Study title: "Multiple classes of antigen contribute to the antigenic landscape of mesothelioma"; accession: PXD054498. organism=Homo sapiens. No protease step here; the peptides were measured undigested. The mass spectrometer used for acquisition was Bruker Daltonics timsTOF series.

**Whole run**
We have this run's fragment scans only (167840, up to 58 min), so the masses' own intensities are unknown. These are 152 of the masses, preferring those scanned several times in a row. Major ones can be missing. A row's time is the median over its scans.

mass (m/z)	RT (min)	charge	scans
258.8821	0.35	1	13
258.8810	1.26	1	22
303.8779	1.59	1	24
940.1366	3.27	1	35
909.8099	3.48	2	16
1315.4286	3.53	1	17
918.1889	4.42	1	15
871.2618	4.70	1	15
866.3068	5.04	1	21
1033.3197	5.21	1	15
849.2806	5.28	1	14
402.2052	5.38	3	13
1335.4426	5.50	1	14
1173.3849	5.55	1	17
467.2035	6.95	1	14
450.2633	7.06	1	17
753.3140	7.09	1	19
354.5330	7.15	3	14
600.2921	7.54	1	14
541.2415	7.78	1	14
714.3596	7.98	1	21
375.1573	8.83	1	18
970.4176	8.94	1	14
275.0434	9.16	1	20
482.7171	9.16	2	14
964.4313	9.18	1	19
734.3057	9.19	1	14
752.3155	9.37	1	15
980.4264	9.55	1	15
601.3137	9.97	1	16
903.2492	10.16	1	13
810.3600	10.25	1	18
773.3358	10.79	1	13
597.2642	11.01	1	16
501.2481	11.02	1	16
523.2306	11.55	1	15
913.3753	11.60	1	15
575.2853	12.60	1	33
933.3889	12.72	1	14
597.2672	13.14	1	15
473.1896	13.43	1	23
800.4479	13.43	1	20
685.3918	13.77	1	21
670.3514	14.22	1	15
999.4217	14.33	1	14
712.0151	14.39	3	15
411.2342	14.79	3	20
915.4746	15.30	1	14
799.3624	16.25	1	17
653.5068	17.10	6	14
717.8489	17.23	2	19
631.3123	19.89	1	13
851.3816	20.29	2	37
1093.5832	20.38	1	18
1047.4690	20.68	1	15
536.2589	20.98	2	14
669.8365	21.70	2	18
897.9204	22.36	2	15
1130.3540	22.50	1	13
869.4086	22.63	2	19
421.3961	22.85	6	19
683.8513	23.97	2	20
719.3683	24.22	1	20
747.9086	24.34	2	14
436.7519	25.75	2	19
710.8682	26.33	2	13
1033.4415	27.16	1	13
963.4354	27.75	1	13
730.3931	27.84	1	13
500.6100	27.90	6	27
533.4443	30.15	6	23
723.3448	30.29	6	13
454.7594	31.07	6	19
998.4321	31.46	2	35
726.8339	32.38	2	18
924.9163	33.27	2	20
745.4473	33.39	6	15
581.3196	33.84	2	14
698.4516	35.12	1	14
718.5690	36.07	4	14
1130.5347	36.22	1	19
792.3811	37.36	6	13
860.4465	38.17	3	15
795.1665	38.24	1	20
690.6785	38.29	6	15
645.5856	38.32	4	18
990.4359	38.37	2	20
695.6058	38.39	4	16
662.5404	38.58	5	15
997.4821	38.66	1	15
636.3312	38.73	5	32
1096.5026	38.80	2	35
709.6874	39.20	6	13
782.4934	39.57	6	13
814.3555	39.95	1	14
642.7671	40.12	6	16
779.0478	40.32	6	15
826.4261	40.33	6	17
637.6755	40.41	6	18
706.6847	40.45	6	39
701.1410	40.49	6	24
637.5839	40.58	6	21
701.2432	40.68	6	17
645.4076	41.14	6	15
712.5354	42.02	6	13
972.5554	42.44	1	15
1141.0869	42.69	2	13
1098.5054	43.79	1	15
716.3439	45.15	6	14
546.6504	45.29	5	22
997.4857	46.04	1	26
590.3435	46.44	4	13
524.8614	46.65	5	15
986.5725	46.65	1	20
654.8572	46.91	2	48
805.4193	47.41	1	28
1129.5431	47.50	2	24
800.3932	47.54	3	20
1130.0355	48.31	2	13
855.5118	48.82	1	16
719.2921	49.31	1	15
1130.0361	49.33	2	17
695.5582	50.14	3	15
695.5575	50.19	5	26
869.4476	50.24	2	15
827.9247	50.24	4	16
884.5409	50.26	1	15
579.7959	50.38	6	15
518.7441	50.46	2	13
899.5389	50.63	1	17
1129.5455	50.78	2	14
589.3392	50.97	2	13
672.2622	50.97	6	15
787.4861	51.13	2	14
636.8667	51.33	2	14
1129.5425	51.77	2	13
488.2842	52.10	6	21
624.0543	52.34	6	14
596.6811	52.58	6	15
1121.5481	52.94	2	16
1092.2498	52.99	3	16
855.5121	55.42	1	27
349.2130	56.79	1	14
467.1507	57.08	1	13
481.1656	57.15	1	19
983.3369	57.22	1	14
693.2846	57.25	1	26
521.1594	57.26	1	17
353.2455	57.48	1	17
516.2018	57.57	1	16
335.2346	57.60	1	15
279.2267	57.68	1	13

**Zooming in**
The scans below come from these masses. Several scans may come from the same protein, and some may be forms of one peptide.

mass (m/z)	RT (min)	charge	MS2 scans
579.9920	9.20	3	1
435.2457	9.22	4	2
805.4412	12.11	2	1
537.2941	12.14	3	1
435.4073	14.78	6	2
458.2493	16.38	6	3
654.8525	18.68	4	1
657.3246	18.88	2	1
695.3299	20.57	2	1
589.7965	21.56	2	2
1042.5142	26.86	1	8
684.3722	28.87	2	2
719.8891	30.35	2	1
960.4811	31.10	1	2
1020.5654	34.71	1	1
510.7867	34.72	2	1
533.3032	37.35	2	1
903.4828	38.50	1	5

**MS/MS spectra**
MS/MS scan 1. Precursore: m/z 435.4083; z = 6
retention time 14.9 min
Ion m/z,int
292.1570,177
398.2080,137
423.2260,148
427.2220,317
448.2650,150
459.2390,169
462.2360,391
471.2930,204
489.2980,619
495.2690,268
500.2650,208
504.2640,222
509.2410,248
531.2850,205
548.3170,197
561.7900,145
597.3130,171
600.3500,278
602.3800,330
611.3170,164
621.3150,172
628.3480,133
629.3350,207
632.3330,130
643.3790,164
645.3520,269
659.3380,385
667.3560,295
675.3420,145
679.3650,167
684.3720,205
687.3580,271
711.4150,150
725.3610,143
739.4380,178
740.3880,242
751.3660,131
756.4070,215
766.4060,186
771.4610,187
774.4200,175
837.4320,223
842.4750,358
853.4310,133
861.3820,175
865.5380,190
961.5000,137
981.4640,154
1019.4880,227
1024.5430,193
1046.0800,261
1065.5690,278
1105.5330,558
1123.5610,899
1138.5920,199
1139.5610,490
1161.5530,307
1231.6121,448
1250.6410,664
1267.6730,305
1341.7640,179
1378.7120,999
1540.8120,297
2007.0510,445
Annotation: 489.2980 y5 | 602.3800 y6 +L | 739.4380 y7 +H | 504.2640 b7++ | 1250.6410 b9 +DK | 1378.7120 b10 +Q | 471.2930 y5-H2O | 667.3560 b5-NH3 | 853.4310 b6-NH3 | 427.2220 b6-NH3++ | 1105.5330 b8-NH3 | 509.2410 int(HDKQ) | 548.3170 int(KQYK)
Ranking:
1) RRDQKWHDKQYKKAHLGTALK, probability 90%
Protein: Small ribosomal subunit protein uS12 (RPS23, P62266)

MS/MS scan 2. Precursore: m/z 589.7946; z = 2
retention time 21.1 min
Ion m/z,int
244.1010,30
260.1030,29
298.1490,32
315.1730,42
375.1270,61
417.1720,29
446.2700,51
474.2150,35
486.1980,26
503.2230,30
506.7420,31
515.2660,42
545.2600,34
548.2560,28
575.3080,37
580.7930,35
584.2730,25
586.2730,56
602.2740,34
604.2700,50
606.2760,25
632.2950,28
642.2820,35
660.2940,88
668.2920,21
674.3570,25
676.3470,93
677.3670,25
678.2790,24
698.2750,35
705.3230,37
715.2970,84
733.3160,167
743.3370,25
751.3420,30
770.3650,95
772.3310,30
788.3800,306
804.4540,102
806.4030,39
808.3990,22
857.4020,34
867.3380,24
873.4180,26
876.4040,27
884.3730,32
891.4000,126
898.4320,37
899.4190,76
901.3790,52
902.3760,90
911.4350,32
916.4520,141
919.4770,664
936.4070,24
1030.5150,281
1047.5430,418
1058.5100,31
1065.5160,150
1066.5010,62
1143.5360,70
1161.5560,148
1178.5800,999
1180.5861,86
Annotation: 446.2700 y3 +WKL | 575.3080 y4 +E | 676.3470 y5 +T | 804.4540 y6 +K | 919.4770 y7 +D | 1047.5430 y8 +Q | 260.1030 b2 +MQ | 375.1270 b3 +D | 503.2230 b4 +K | 604.2700 b5 +T | 733.3160 b6 +E | 1030.5150 y8-NH3 | 515.2660 y8-H2O++ | 486.1980 b4-NH3 | 715.2970 b6-H2O | 901.3790 b7-H2O | 902.3760 b7-NH3 | 705.3230 a6 | 580.7930 prec-H2O++ | 1178.5800 prec | 315.1730 int(WK) | 417.1720 int(TEW) | 474.2150 int(DKTE) | 545.2600 int(KTEW)
Ranking:
1) MQDKTEWKL, probability 99%
Protein: Splicing factor 3A subunit 1 (SF3A1, Q15459)

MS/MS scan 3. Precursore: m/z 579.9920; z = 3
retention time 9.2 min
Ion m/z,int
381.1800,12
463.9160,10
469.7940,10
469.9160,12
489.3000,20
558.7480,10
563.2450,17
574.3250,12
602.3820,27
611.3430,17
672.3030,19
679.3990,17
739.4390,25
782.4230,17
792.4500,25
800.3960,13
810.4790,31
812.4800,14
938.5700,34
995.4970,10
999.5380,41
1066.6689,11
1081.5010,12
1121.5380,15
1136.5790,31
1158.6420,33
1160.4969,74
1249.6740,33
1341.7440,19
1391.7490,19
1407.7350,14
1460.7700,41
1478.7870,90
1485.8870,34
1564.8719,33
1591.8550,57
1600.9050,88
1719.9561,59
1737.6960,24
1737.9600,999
Relative to scan 1, the neutral mass is about 869.45 Da lighter. The peaks in common include scan 1's y5, y6 and y7. Shifted by that mass: that scan's b9 to 381.1800 (b3 here).
Annotation: 489.3000 y5 | 602.3820 y6 +L | 739.4390 y7 +H | 810.4790 y8 +A | 938.5700 y9 +K | 469.7940 y9++ | 1066.6689 y10 +K | 679.3990 y12++ +QY | 1485.8870 y13 +K | 1600.9050 y14 +D | 381.1800 b3 +HDK | 672.3030 b5 +QY | 800.3960 b6 +K | 999.5380 b8 +KA | 1136.5790 b9 +H | 1249.6740 b10 +L | 1407.7350 b12 +GT | 1478.7870 b13 +A | 1591.8550 b14 +L | 1460.7700 b13-H2O | 574.3250 prec-NH3+++ | 1737.9600 prec
Ranking:
1) HDKQYKKAHLGTALK, probability 99%
Protein: Small ribosomal subunit protein uS12 (RPS23, P62266)

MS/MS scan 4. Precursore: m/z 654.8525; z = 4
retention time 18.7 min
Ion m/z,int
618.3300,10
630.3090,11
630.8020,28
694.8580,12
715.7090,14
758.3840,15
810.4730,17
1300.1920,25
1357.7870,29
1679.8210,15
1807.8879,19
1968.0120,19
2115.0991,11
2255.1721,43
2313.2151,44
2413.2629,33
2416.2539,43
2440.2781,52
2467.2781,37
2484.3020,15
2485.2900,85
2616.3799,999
Annotation: 810.4730 y8 | 1357.7870 y12 | 630.3090 b9++ | 758.3840 b11++ +KQ | 2313.2151 b18 | 2485.2900 b20 +TA | 2467.2781 b20-H2O | 2616.3799 prec
Ranking:
1) HRRDQKWHDKQYKKAHLGTAL, probability 90%
Protein: Small ribosomal subunit protein uS12 (RPS23, P62266)

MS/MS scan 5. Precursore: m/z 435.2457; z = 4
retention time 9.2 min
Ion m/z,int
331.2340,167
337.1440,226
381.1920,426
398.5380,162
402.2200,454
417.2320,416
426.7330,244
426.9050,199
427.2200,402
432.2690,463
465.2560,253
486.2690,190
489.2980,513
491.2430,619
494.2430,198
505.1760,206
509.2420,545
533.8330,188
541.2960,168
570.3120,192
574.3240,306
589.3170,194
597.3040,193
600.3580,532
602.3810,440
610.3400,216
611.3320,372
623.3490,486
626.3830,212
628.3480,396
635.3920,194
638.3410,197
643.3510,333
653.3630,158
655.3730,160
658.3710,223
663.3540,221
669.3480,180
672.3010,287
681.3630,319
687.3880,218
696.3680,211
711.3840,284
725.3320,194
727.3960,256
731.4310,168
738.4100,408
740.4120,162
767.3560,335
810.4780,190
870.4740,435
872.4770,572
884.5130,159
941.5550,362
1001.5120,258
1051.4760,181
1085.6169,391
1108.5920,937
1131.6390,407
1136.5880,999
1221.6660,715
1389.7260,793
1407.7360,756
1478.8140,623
The same neutral mass as scan 3, in a different charge state and at about the same time. The peaks in common include scan 3's b5, b9, b12, y5, y6 and y8.
Annotation: 331.2340 y3 +ALK | 432.2690 y4 +T | 489.2980 y5 +G | 602.3810 y6 +L | 810.4780 y8 +AH | 533.8330 y10++ +KK | 381.1920 b3 +HDK | 509.2420 b4 +Q | 672.3010 b5 +Y | 1136.5880 b9 | 417.2320 b10+++ +L | 1407.7360 b12 +GT | 491.2430 b4-H2O | 1389.7260 b12-H2O | 1108.5920 a9
Ranking:
1) HDKQYKKAHLGTALK, probability 99%
Protein: Small ribosomal subunit protein uS12 (RPS23, P62266)

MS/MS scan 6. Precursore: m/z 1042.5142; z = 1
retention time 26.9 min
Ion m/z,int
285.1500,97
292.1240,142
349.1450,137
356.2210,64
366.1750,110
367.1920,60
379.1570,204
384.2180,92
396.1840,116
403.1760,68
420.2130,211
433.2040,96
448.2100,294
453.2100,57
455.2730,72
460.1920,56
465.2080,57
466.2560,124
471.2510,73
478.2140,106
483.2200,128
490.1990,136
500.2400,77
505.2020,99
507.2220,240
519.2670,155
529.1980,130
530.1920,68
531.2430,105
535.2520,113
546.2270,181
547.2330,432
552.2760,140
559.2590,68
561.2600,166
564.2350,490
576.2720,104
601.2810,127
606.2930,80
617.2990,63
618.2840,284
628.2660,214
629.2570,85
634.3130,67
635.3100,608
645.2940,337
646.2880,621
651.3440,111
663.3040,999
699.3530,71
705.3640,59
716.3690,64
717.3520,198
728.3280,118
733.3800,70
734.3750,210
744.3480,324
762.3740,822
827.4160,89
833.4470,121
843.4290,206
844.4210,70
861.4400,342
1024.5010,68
Annotation: 827.4160 y7 | 379.1570 b3 +SQY | 507.2220 b4 +Q | 564.2350 b5 +G | 663.3040 b6 +V | 762.3740 b7 +V | 861.4400 b8 +V | 546.2270 b5-H2O | 645.2940 b6-H2O | 646.2880 b6-NH3 | 843.4290 b8-H2O | 844.4210 b8-NH3 | 635.3100 a6 | 734.3750 a7 | 833.4470 a8 | 1024.5010 prec-H2O | 285.1500 int(QGV) | 292.1240 int(QY) | 349.1450 int(YQG) | 384.2180 int(QGVV) | 448.2100 int(YQGV)
Ranking:
1) SQYQGVVVY, probability 99%
Protein: 60S ribosome subunit biogenesis protein NIP7 homolog (NIP7, Q9Y221)

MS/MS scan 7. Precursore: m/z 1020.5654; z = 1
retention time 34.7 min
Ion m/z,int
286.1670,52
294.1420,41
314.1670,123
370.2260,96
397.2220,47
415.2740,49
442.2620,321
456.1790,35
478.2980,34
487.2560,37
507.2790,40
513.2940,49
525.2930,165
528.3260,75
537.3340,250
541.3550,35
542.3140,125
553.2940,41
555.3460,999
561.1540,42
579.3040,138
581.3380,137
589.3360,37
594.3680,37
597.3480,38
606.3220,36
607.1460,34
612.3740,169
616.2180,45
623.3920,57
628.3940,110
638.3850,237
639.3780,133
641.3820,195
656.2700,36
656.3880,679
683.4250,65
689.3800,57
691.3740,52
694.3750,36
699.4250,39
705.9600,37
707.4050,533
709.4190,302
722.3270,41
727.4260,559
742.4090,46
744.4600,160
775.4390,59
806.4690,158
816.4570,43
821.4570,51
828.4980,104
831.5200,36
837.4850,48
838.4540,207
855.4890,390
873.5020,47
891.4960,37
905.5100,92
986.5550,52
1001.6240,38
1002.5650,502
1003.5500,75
Annotation: 294.1420 y2 +QF | 579.3040 y5 +LTA | 707.4050 y6 +K | 806.4690 y7 +V | 314.1670 b3 +DVV | 442.2620 b4 +K | 555.3460 b5 +L | 656.3880 b6 +T | 727.4260 b7 +A | 855.4890 b8 +Q | 689.3800 y6-H2O | 537.3340 b5-H2O | 638.3850 b6-H2O | 709.4190 b7-H2O | 837.4850 b8-H2O | 838.4540 b8-NH3 | 286.1670 a3 | 628.3940 a6 | 699.4250 a7 | 1002.5650 prec-H2O | 1003.5500 prec-NH3 | 639.3780 b6-H2O 13C
Ranking:
1) DVVKLTAQF, probability 99%
Protein: Splicing factor 3A subunit 1 (SF3A1, Q15459)

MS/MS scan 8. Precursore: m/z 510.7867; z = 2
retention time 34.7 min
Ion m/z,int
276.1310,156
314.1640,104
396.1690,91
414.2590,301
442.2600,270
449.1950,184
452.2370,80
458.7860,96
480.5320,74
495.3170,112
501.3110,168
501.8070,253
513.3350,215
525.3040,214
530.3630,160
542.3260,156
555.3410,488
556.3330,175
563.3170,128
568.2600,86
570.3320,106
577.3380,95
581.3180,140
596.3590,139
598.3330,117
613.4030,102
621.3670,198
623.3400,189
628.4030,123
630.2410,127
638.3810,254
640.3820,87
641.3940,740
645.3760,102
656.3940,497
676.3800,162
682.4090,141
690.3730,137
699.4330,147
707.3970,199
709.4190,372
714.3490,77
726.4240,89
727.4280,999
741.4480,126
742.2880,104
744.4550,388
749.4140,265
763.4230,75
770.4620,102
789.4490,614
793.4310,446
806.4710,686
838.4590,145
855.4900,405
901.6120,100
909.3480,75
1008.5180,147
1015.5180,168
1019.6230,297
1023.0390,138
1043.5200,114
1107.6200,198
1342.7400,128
The same neutral mass as scan 7, in a different charge state and at about the same time. Shared peaks include scan 7's b3, b4, b5, b6, b7, b8, y6 and y7.
Annotation: 707.3970 y6 | 806.4710 y7 +V | 314.1640 b3 +DVV | 442.2600 b4 +K | 555.3410 b5 +L | 656.3940 b6 +T | 727.4280 b7 +A | 855.4900 b8 +Q | 276.1310 y2-H2O | 449.1950 y4-NH3 | 690.3730 y6-NH3 | 789.4490 y7-NH3 | 638.3810 b6-H2O | 709.4190 b7-H2O | 838.4590 b8-NH3 | 628.4030 a6 | 699.4330 a7
Ranking:
1) DVVKLTAQF, probability 99%
Protein: Splicing factor 3A subunit 1 (SF3A1, Q15459)

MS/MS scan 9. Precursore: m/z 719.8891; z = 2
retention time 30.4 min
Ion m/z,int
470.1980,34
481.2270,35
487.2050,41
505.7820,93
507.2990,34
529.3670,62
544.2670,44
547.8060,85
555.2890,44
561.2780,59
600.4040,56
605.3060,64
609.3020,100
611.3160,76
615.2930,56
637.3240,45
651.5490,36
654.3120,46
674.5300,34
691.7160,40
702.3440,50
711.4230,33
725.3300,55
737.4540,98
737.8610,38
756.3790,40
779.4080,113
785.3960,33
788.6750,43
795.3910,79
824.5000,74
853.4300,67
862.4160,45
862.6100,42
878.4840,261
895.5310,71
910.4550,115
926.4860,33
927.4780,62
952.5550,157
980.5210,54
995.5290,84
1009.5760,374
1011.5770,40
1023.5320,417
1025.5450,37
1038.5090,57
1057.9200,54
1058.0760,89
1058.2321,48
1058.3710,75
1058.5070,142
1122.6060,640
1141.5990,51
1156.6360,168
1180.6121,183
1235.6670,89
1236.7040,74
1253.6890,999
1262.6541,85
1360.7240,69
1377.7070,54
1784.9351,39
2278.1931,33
Annotation: 529.3670 y5 | 600.4040 y6 +A | 737.4540 y7 +H | 824.5000 y8 +S | 895.5310 y9 +A | 952.5550 y10 +G | 1009.5760 y11 +G | 1156.6360 y12 +F | 1253.6890 y13 +P | 615.2930 b7 | 1038.5090 b11 | 878.4840 y9-NH3 | 1235.6670 y13-H2O | 470.1980 b5-NH3
Ranking:
1) ANPFGGASHAKGIVL, probability 99%
Protein: Small ribosomal subunit protein uS12 (RPS23, P62266)

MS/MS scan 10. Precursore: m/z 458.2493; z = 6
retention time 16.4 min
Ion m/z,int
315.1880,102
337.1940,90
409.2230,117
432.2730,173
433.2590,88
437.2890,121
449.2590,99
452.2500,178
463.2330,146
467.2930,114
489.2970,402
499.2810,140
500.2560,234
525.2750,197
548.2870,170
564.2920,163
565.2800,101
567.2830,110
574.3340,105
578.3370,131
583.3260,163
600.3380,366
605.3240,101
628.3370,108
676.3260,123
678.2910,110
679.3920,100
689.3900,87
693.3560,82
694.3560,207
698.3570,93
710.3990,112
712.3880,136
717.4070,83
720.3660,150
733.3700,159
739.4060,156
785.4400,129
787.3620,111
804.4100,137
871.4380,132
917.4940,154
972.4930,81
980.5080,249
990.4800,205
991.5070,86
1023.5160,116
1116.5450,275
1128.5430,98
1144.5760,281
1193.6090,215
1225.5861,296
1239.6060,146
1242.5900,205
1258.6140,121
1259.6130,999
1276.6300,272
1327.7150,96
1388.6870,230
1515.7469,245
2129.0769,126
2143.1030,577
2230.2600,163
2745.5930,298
Compared with scan 3, this peptide measures about 1006.50 Da heavier. The peaks in common include that scan's y5 and y12++. Shifted by that mass: that scan's b9 to 2143.1030 (b16 here).
Annotation: 432.2730 y4 | 489.2970 y5 +G | 679.3920 y12++ | 565.2800 b4 | 693.3560 b5 +Q | 1144.5760 b8 +KWH | 1259.6130 b9 +D | 694.3560 b10++ +K | 463.2330 b10+++ | 1515.7469 b11 +Q | 2143.1030 b16 | 676.3260 b5-NH3 | 804.4100 b6-NH3 | 990.4800 b7-NH3 | 564.2920 b8-NH3++ | 1242.5900 b9-NH3 | 337.1940 int(KAH)
Ranking:
1) HRRDQKWHDKQYKKAHLGTALK, probability 90%
Protein: Small ribosomal subunit protein uS12 (RPS23, P62266)

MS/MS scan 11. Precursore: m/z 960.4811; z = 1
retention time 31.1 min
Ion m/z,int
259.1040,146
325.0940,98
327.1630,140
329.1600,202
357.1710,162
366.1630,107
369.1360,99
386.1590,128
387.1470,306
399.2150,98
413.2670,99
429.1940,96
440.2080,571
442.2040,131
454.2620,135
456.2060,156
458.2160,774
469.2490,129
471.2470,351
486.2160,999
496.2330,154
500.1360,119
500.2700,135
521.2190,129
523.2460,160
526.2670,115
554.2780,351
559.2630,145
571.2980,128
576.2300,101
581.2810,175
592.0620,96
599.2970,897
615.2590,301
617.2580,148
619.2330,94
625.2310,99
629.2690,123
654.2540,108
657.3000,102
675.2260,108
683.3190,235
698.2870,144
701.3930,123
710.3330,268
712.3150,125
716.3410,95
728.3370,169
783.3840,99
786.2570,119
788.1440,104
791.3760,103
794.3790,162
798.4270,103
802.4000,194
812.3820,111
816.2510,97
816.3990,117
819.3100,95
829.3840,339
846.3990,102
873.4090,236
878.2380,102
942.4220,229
Annotation: 387.1470 b4 | 486.2160 b5 +V | 599.2970 b6 +I | 728.3370 b7 +E | 829.3840 b8 +T | 369.1360 b4-H2O | 581.2810 b6-H2O | 710.3330 b7-H2O | 458.2160 a5 | 571.2980 a6 | 357.1710 int(EAGV) | 399.2150 int(GVIE)
Ranking:
1) EEAGVIETI, probability 90%
Protein: Tetratricopeptide repeat protein 39C (TTC39C, Q8N584)

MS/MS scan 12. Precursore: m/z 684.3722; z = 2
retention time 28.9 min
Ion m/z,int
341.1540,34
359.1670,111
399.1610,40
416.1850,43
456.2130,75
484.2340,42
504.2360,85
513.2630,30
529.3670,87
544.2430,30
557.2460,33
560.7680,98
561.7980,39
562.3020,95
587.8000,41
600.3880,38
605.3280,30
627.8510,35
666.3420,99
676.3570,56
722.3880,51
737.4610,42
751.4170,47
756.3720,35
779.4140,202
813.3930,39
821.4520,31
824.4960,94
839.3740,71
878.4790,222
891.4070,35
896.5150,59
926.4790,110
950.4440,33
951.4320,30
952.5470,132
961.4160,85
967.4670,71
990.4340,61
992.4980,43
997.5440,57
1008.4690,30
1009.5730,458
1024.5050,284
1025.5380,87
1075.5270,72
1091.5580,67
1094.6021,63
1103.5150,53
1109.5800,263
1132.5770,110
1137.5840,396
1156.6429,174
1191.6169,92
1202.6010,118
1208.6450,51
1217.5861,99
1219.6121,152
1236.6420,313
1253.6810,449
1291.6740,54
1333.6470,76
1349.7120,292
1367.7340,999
Relative to scan 9, the neutral mass is about 71.03 Da lighter. Shared peaks include that scan's y5, y7, y8, y10, y11, y12 and y13. Moved by the same mass: scan 9's b11 to 967.4670 (b10 here).
Annotation: 529.3670 y5 | 600.3880 y6 +A | 737.4610 y7 +H | 824.4960 y8 +S | 952.5470 y10 +GA | 1009.5730 y11 +G | 1156.6429 y12 +F | 1253.6810 y13 +P | 359.1670 b3 +NPF | 416.1850 b4 +G | 544.2430 b6 +GA | 839.3740 b9 +SHA | 967.4670 b10 +K | 484.2340 b10++ | 1024.5050 b11 +G | 1137.5840 b12 +I | 1236.6420 b13 +V | 878.4790 y9-NH3 | 341.1540 b3-H2O | 399.1610 b4-NH3 | 950.4440 b10-NH3 | 504.2360 b11-NH3++ | 560.7680 b12-NH3++ | 1219.6121 b13-NH3 | 1109.5800 a12 | 1208.6450 a13 | 1367.7340 prec | 951.4320 b10-NH3 13C
Ranking:
1) NPFGGASHAKGIVL, probability 99%
Protein: Small ribosomal subunit protein uS12 (RPS23, P62266)

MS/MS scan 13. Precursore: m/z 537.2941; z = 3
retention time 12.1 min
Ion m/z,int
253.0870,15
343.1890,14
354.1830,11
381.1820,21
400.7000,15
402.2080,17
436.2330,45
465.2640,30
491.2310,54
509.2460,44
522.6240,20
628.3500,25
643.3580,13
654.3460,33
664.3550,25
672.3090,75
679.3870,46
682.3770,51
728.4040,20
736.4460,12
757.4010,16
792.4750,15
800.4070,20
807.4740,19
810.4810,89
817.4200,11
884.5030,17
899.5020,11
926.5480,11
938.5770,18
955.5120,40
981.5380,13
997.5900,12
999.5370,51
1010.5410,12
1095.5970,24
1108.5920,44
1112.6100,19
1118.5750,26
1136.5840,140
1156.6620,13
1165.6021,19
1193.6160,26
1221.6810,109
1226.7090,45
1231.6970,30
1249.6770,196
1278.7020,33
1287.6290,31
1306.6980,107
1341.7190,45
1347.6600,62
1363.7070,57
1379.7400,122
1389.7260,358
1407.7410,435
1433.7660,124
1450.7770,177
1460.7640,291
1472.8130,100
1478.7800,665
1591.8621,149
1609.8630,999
Against scan 5, the neutral mass is about 128.09 Da lighter. Shared peaks include that scan's b3, b4, b5, b9 and b12. Moved by the same mass: that scan's y8 to 682.3770 (y7 here).
Annotation: 682.3770 y7 | 810.4810 y8 +K | 938.5770 y9 +K | 679.3870 y12++ +KQY | 1472.8130 y13 +D | 253.0870 b2 +HD | 381.1820 b3 +K | 509.2460 b4 +Q | 672.3090 b5 +Y | 800.4070 b6 +K | 400.7000 b6++ | 999.5370 b8 +KA | 1136.5840 b9 +H | 1249.6770 b10 +L | 1306.6980 b11 +G | 1407.7410 b12 +T | 1478.7800 b13 +A | 343.1890 y4-H2O | 792.4750 y8-H2O | 728.4040 y13-NH3++ | 491.2310 b4-H2O | 981.5380 b8-H2O | 1118.5750 b9-H2O | 1389.7260 b12-H2O | 1460.7640 b13-H2O | 1108.5920 a9 | 1221.6810 a10 | 1278.7020 a11 | 1379.7400 a12 | 1450.7770 a13 | 1609.8630 prec
Ranking:
1) HDKQYKKAHLGTAL, probability 99%
Protein: Small ribosomal subunit protein uS12 (RPS23, P62266)

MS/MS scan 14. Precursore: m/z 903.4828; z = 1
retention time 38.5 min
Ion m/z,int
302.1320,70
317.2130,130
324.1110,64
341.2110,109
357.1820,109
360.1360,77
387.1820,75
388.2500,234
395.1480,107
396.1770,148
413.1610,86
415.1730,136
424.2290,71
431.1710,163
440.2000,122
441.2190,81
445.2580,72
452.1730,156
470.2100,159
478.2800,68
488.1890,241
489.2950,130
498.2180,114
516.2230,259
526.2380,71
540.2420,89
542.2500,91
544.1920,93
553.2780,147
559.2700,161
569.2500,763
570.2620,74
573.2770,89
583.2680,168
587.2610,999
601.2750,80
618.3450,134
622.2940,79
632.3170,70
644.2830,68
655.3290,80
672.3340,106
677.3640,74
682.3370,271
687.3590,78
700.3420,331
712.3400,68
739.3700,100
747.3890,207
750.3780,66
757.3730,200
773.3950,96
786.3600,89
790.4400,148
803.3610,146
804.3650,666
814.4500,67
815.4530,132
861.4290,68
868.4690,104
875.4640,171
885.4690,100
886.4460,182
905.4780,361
Annotation: 317.2130 y3 +IGK | 388.2500 y4 +A | 489.2950 y5 +T | 618.3450 y6 +E | 747.3890 y7 +E | 415.1730 b4 | 516.2230 b5 +T | 587.2610 b6 +A | 700.3420 b7 +I | 757.3730 b8 +G | 498.2180 b5-H2O | 569.2500 b6-H2O | 682.3370 b7-H2O | 387.1820 a4 | 559.2700 a6 | 885.4690 prec-H2O | 886.4460 prec-NH3 | 302.1320 int(ETA) | 360.1360 int(EET) | 431.1710 int(EETA) | 570.2620 b6-H2O 13C
Ranking:
1) GVEETAIGK, probability 90%
Protein: Splicing factor 3A subunit 1 (SF3A1, Q15459)

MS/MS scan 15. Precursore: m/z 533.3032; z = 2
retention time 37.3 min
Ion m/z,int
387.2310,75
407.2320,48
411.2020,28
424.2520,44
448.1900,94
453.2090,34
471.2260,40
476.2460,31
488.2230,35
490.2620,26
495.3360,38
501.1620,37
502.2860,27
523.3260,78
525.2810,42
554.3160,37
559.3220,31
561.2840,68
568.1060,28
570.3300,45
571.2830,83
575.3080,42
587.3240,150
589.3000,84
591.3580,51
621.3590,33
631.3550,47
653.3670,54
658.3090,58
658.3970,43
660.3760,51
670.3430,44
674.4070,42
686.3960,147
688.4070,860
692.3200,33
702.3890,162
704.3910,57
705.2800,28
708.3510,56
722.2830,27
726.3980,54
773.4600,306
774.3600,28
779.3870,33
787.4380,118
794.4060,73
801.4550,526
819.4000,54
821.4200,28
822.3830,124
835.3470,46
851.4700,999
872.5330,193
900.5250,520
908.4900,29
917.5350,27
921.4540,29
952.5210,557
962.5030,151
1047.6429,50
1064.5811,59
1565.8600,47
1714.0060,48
Annotation: 591.3580 y5 | 688.4070 y6 +P | 851.4700 y7 +Y | 952.5210 y8 +T | 631.3550 b5 | 702.3890 b6 +A | 801.4550 b7 +V | 900.5250 b8 +V | 773.4600 a7 | 872.5330 a8 | 523.3260 int(PRAVV)
Ranking:
1) LTYPRAVVF, probability 99%
Protein: Protein O-mannosyl-transferase 1 (POMT1, Q9Y6A1)

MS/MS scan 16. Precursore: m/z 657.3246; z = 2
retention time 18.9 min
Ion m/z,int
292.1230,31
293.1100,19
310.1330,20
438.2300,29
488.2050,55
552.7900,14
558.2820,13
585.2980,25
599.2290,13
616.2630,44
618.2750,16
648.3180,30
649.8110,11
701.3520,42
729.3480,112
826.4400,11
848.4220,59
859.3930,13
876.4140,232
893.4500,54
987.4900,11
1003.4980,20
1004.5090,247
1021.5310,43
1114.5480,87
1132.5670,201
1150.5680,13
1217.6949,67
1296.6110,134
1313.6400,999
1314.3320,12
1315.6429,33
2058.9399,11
Annotation: 310.1330 y2 +QY | 438.2300 y3 +K | 585.2980 y4 +F | 826.4400 y6 +QL | 488.2050 b4 | 616.2630 b5 +Q | 729.3480 b6 +L | 876.4140 b7 +F | 1004.5090 b8 +K | 1132.5670 b9 +Q | 292.1230 y2-H2O | 293.1100 y2-NH3 | 859.3930 b7-NH3 | 987.4900 b8-NH3 | 1114.5480 b9-H2O | 701.3520 a6 | 848.4220 a7 | 648.3180 prec-H2O++ | 1313.6400 prec
Ranking:
1) RESDQLFKQY, probability 99%
Protein: Tetratricopeptide repeat protein 39C (TTC39C, Q8N584)

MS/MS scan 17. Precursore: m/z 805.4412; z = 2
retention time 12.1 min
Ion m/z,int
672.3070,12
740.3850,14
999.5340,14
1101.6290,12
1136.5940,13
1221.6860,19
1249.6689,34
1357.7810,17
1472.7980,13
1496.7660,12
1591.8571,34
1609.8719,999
Same neutral mass as scan 13, at another charge and at about the same time. Recurring here: scan 13's b5, b8, b9, b10 and y13.
Annotation: 1101.6290 y10 | 1357.7810 y12 +KQ | 1472.7980 y13 +D | 672.3070 b5 | 999.5340 b8 +KKA | 1136.5940 b9 +H | 1249.6689 b10 +L | 1221.6860 a10 | 1609.8719 prec
Ranking:
1) HDKQYKKAHLGTAL, probability 90%
Protein: Small ribosomal subunit protein uS12 (RPS23, P62266)

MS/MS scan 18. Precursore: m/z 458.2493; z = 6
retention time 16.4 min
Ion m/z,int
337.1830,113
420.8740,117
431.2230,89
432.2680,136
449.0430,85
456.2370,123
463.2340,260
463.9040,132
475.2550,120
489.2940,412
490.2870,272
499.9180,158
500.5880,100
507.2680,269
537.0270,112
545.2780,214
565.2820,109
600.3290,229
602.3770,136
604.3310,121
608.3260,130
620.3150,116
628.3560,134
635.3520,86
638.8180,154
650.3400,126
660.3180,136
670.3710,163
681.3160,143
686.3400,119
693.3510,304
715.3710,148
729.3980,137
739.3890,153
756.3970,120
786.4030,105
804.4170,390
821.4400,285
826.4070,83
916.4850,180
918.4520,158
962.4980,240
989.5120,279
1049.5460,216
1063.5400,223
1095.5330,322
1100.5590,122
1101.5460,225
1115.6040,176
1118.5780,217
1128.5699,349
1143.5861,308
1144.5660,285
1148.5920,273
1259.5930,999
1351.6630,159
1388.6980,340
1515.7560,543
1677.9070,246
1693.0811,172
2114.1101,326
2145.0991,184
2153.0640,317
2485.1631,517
Same precursor as scan 10 and at about the same time. The peaks in common include scan 10's b4, b5, b8, b9, b10+++, b11, y4 and y5.
Annotation: 432.2680 y4 | 489.2940 y5 +G | 602.3770 y6 +L | 962.4980 y16++ | 565.2820 b4 | 693.3510 b5 +Q | 821.4400 b6 +K | 1144.5660 b8 +WH | 1259.5930 b9 +D | 463.2340 b10+++ +K | 1515.7560 b11 +Q | 1128.5699 b17++ | 670.3710 y12-H2O++ | 804.4170 b6-NH3 | 989.5120 b7-H2O | 1063.5400 b16-NH3++ | 1148.5920 b18-NH3++
Ranking:
1) HRRDQKWHDKQYKKAHLGTALK, probability 90%
Protein: Small ribosomal subunit protein uS12 (RPS23, P62266)

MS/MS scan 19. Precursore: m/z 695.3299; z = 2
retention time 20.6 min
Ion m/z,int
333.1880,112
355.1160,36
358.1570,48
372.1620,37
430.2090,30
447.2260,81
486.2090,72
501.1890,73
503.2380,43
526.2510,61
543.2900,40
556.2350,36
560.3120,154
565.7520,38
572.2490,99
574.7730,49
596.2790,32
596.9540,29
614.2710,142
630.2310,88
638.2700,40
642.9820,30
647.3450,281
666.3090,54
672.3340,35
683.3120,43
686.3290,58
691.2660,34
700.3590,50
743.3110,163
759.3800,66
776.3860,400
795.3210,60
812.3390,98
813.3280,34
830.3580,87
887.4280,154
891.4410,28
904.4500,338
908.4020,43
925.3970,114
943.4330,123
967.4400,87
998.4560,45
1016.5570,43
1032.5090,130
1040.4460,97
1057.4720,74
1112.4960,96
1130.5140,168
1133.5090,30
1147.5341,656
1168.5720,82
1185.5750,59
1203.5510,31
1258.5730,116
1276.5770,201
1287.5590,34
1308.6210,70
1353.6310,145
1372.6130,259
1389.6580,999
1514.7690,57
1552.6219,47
Annotation: 333.1880 y2 +KW | 447.2260 y3 +N | 560.3120 y4 +L | 647.3450 y5 +S | 776.3860 y6 +E | 904.4500 y7 +Q | 1032.5090 y8 +Q | 1147.5341 y9 +D | 1276.5770 y10 +E | 358.1570 b3 +IED | 486.2090 b4 +Q | 614.2710 b5 +Q | 743.3110 b6 +E | 830.3580 b7 +S | 943.4330 b8 +L | 1057.4720 b9 +N | 1185.5750 b10 +K | 430.2090 y3-NH3 | 543.2900 y4-NH3 | 759.3800 y6-NH3 | 887.4280 y7-NH3 | 1130.5140 y9-NH3 | 565.7520 y9-NH3++ | 1258.5730 y10-H2O | 596.2790 b5-H2O | 812.3390 b7-H2O | 813.3280 b7-NH3 | 925.3970 b8-H2O | 1040.4460 b9-NH3 | 1168.5720 b10-NH3 | 686.3290 prec-H2O++ | 1389.6580 prec | 501.1890 int(EDQQ)
Ranking:
1) IEDQQESLNKW, probability 99%
Protein: Lupus La protein (SSB, P05455)

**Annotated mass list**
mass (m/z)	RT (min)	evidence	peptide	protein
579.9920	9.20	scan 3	HDKQYKKAHLGTALK	RPS23
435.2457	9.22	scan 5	HDKQYKKAHLGTALK	RPS23
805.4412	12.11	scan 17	HDKQYKKAHLGTAL	RPS23
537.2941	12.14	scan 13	HDKQYKKAHLGTAL	RPS23
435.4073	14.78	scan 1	RRDQKWHDKQYKKAHLGTALK	RPS23
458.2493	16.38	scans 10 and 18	HRRDQKWHDKQYKKAHLGTALK	RPS23
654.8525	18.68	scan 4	HRRDQKWHDKQYKKAHLGTAL	RPS23
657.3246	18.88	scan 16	RESDQLFKQY	TTC39C
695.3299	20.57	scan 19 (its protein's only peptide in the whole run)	IEDQQESLNKW	SSB (rests on one peptide)
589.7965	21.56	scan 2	MQDKTEWKL	SF3A1
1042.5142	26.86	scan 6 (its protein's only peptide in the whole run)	SQYQGVVVY	NIP7 (rests on one peptide)
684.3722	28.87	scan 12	NPFGGASHAKGIVL	RPS23
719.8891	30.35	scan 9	ANPFGGASHAKGIVL	RPS23
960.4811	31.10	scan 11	EEAGVIETI	TTC39C
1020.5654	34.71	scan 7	DVVKLTAQF	SF3A1
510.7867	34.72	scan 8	DVVKLTAQF	SF3A1
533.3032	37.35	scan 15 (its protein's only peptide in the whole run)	LTYPRAVVF	POMT1 (rests on one peptide)
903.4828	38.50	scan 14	GVEETAIGK	SF3A1

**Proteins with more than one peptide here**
- Scans 1, 3, 4, 5, 9, 10, 12, 13, 17 and 18: 7 peptides of Small ribosomal subunit protein uS12 (RPS23, P62266). These scans cover residues 16-52 of its 143 residues.
- Scans 2, 7, 8 and 14: 3 peptides of Splicing factor 3A subunit 1 (SF3A1, Q15459). These scans cover residues 165-173, 478-486 and 714-722 of its 793 residues.
- Scans 11 and 16: 2 peptides of Tetratricopeptide repeat protein 39C (TTC39C, Q8N584). These scans cover residues 46-55 and 100-108 of its 583 residues.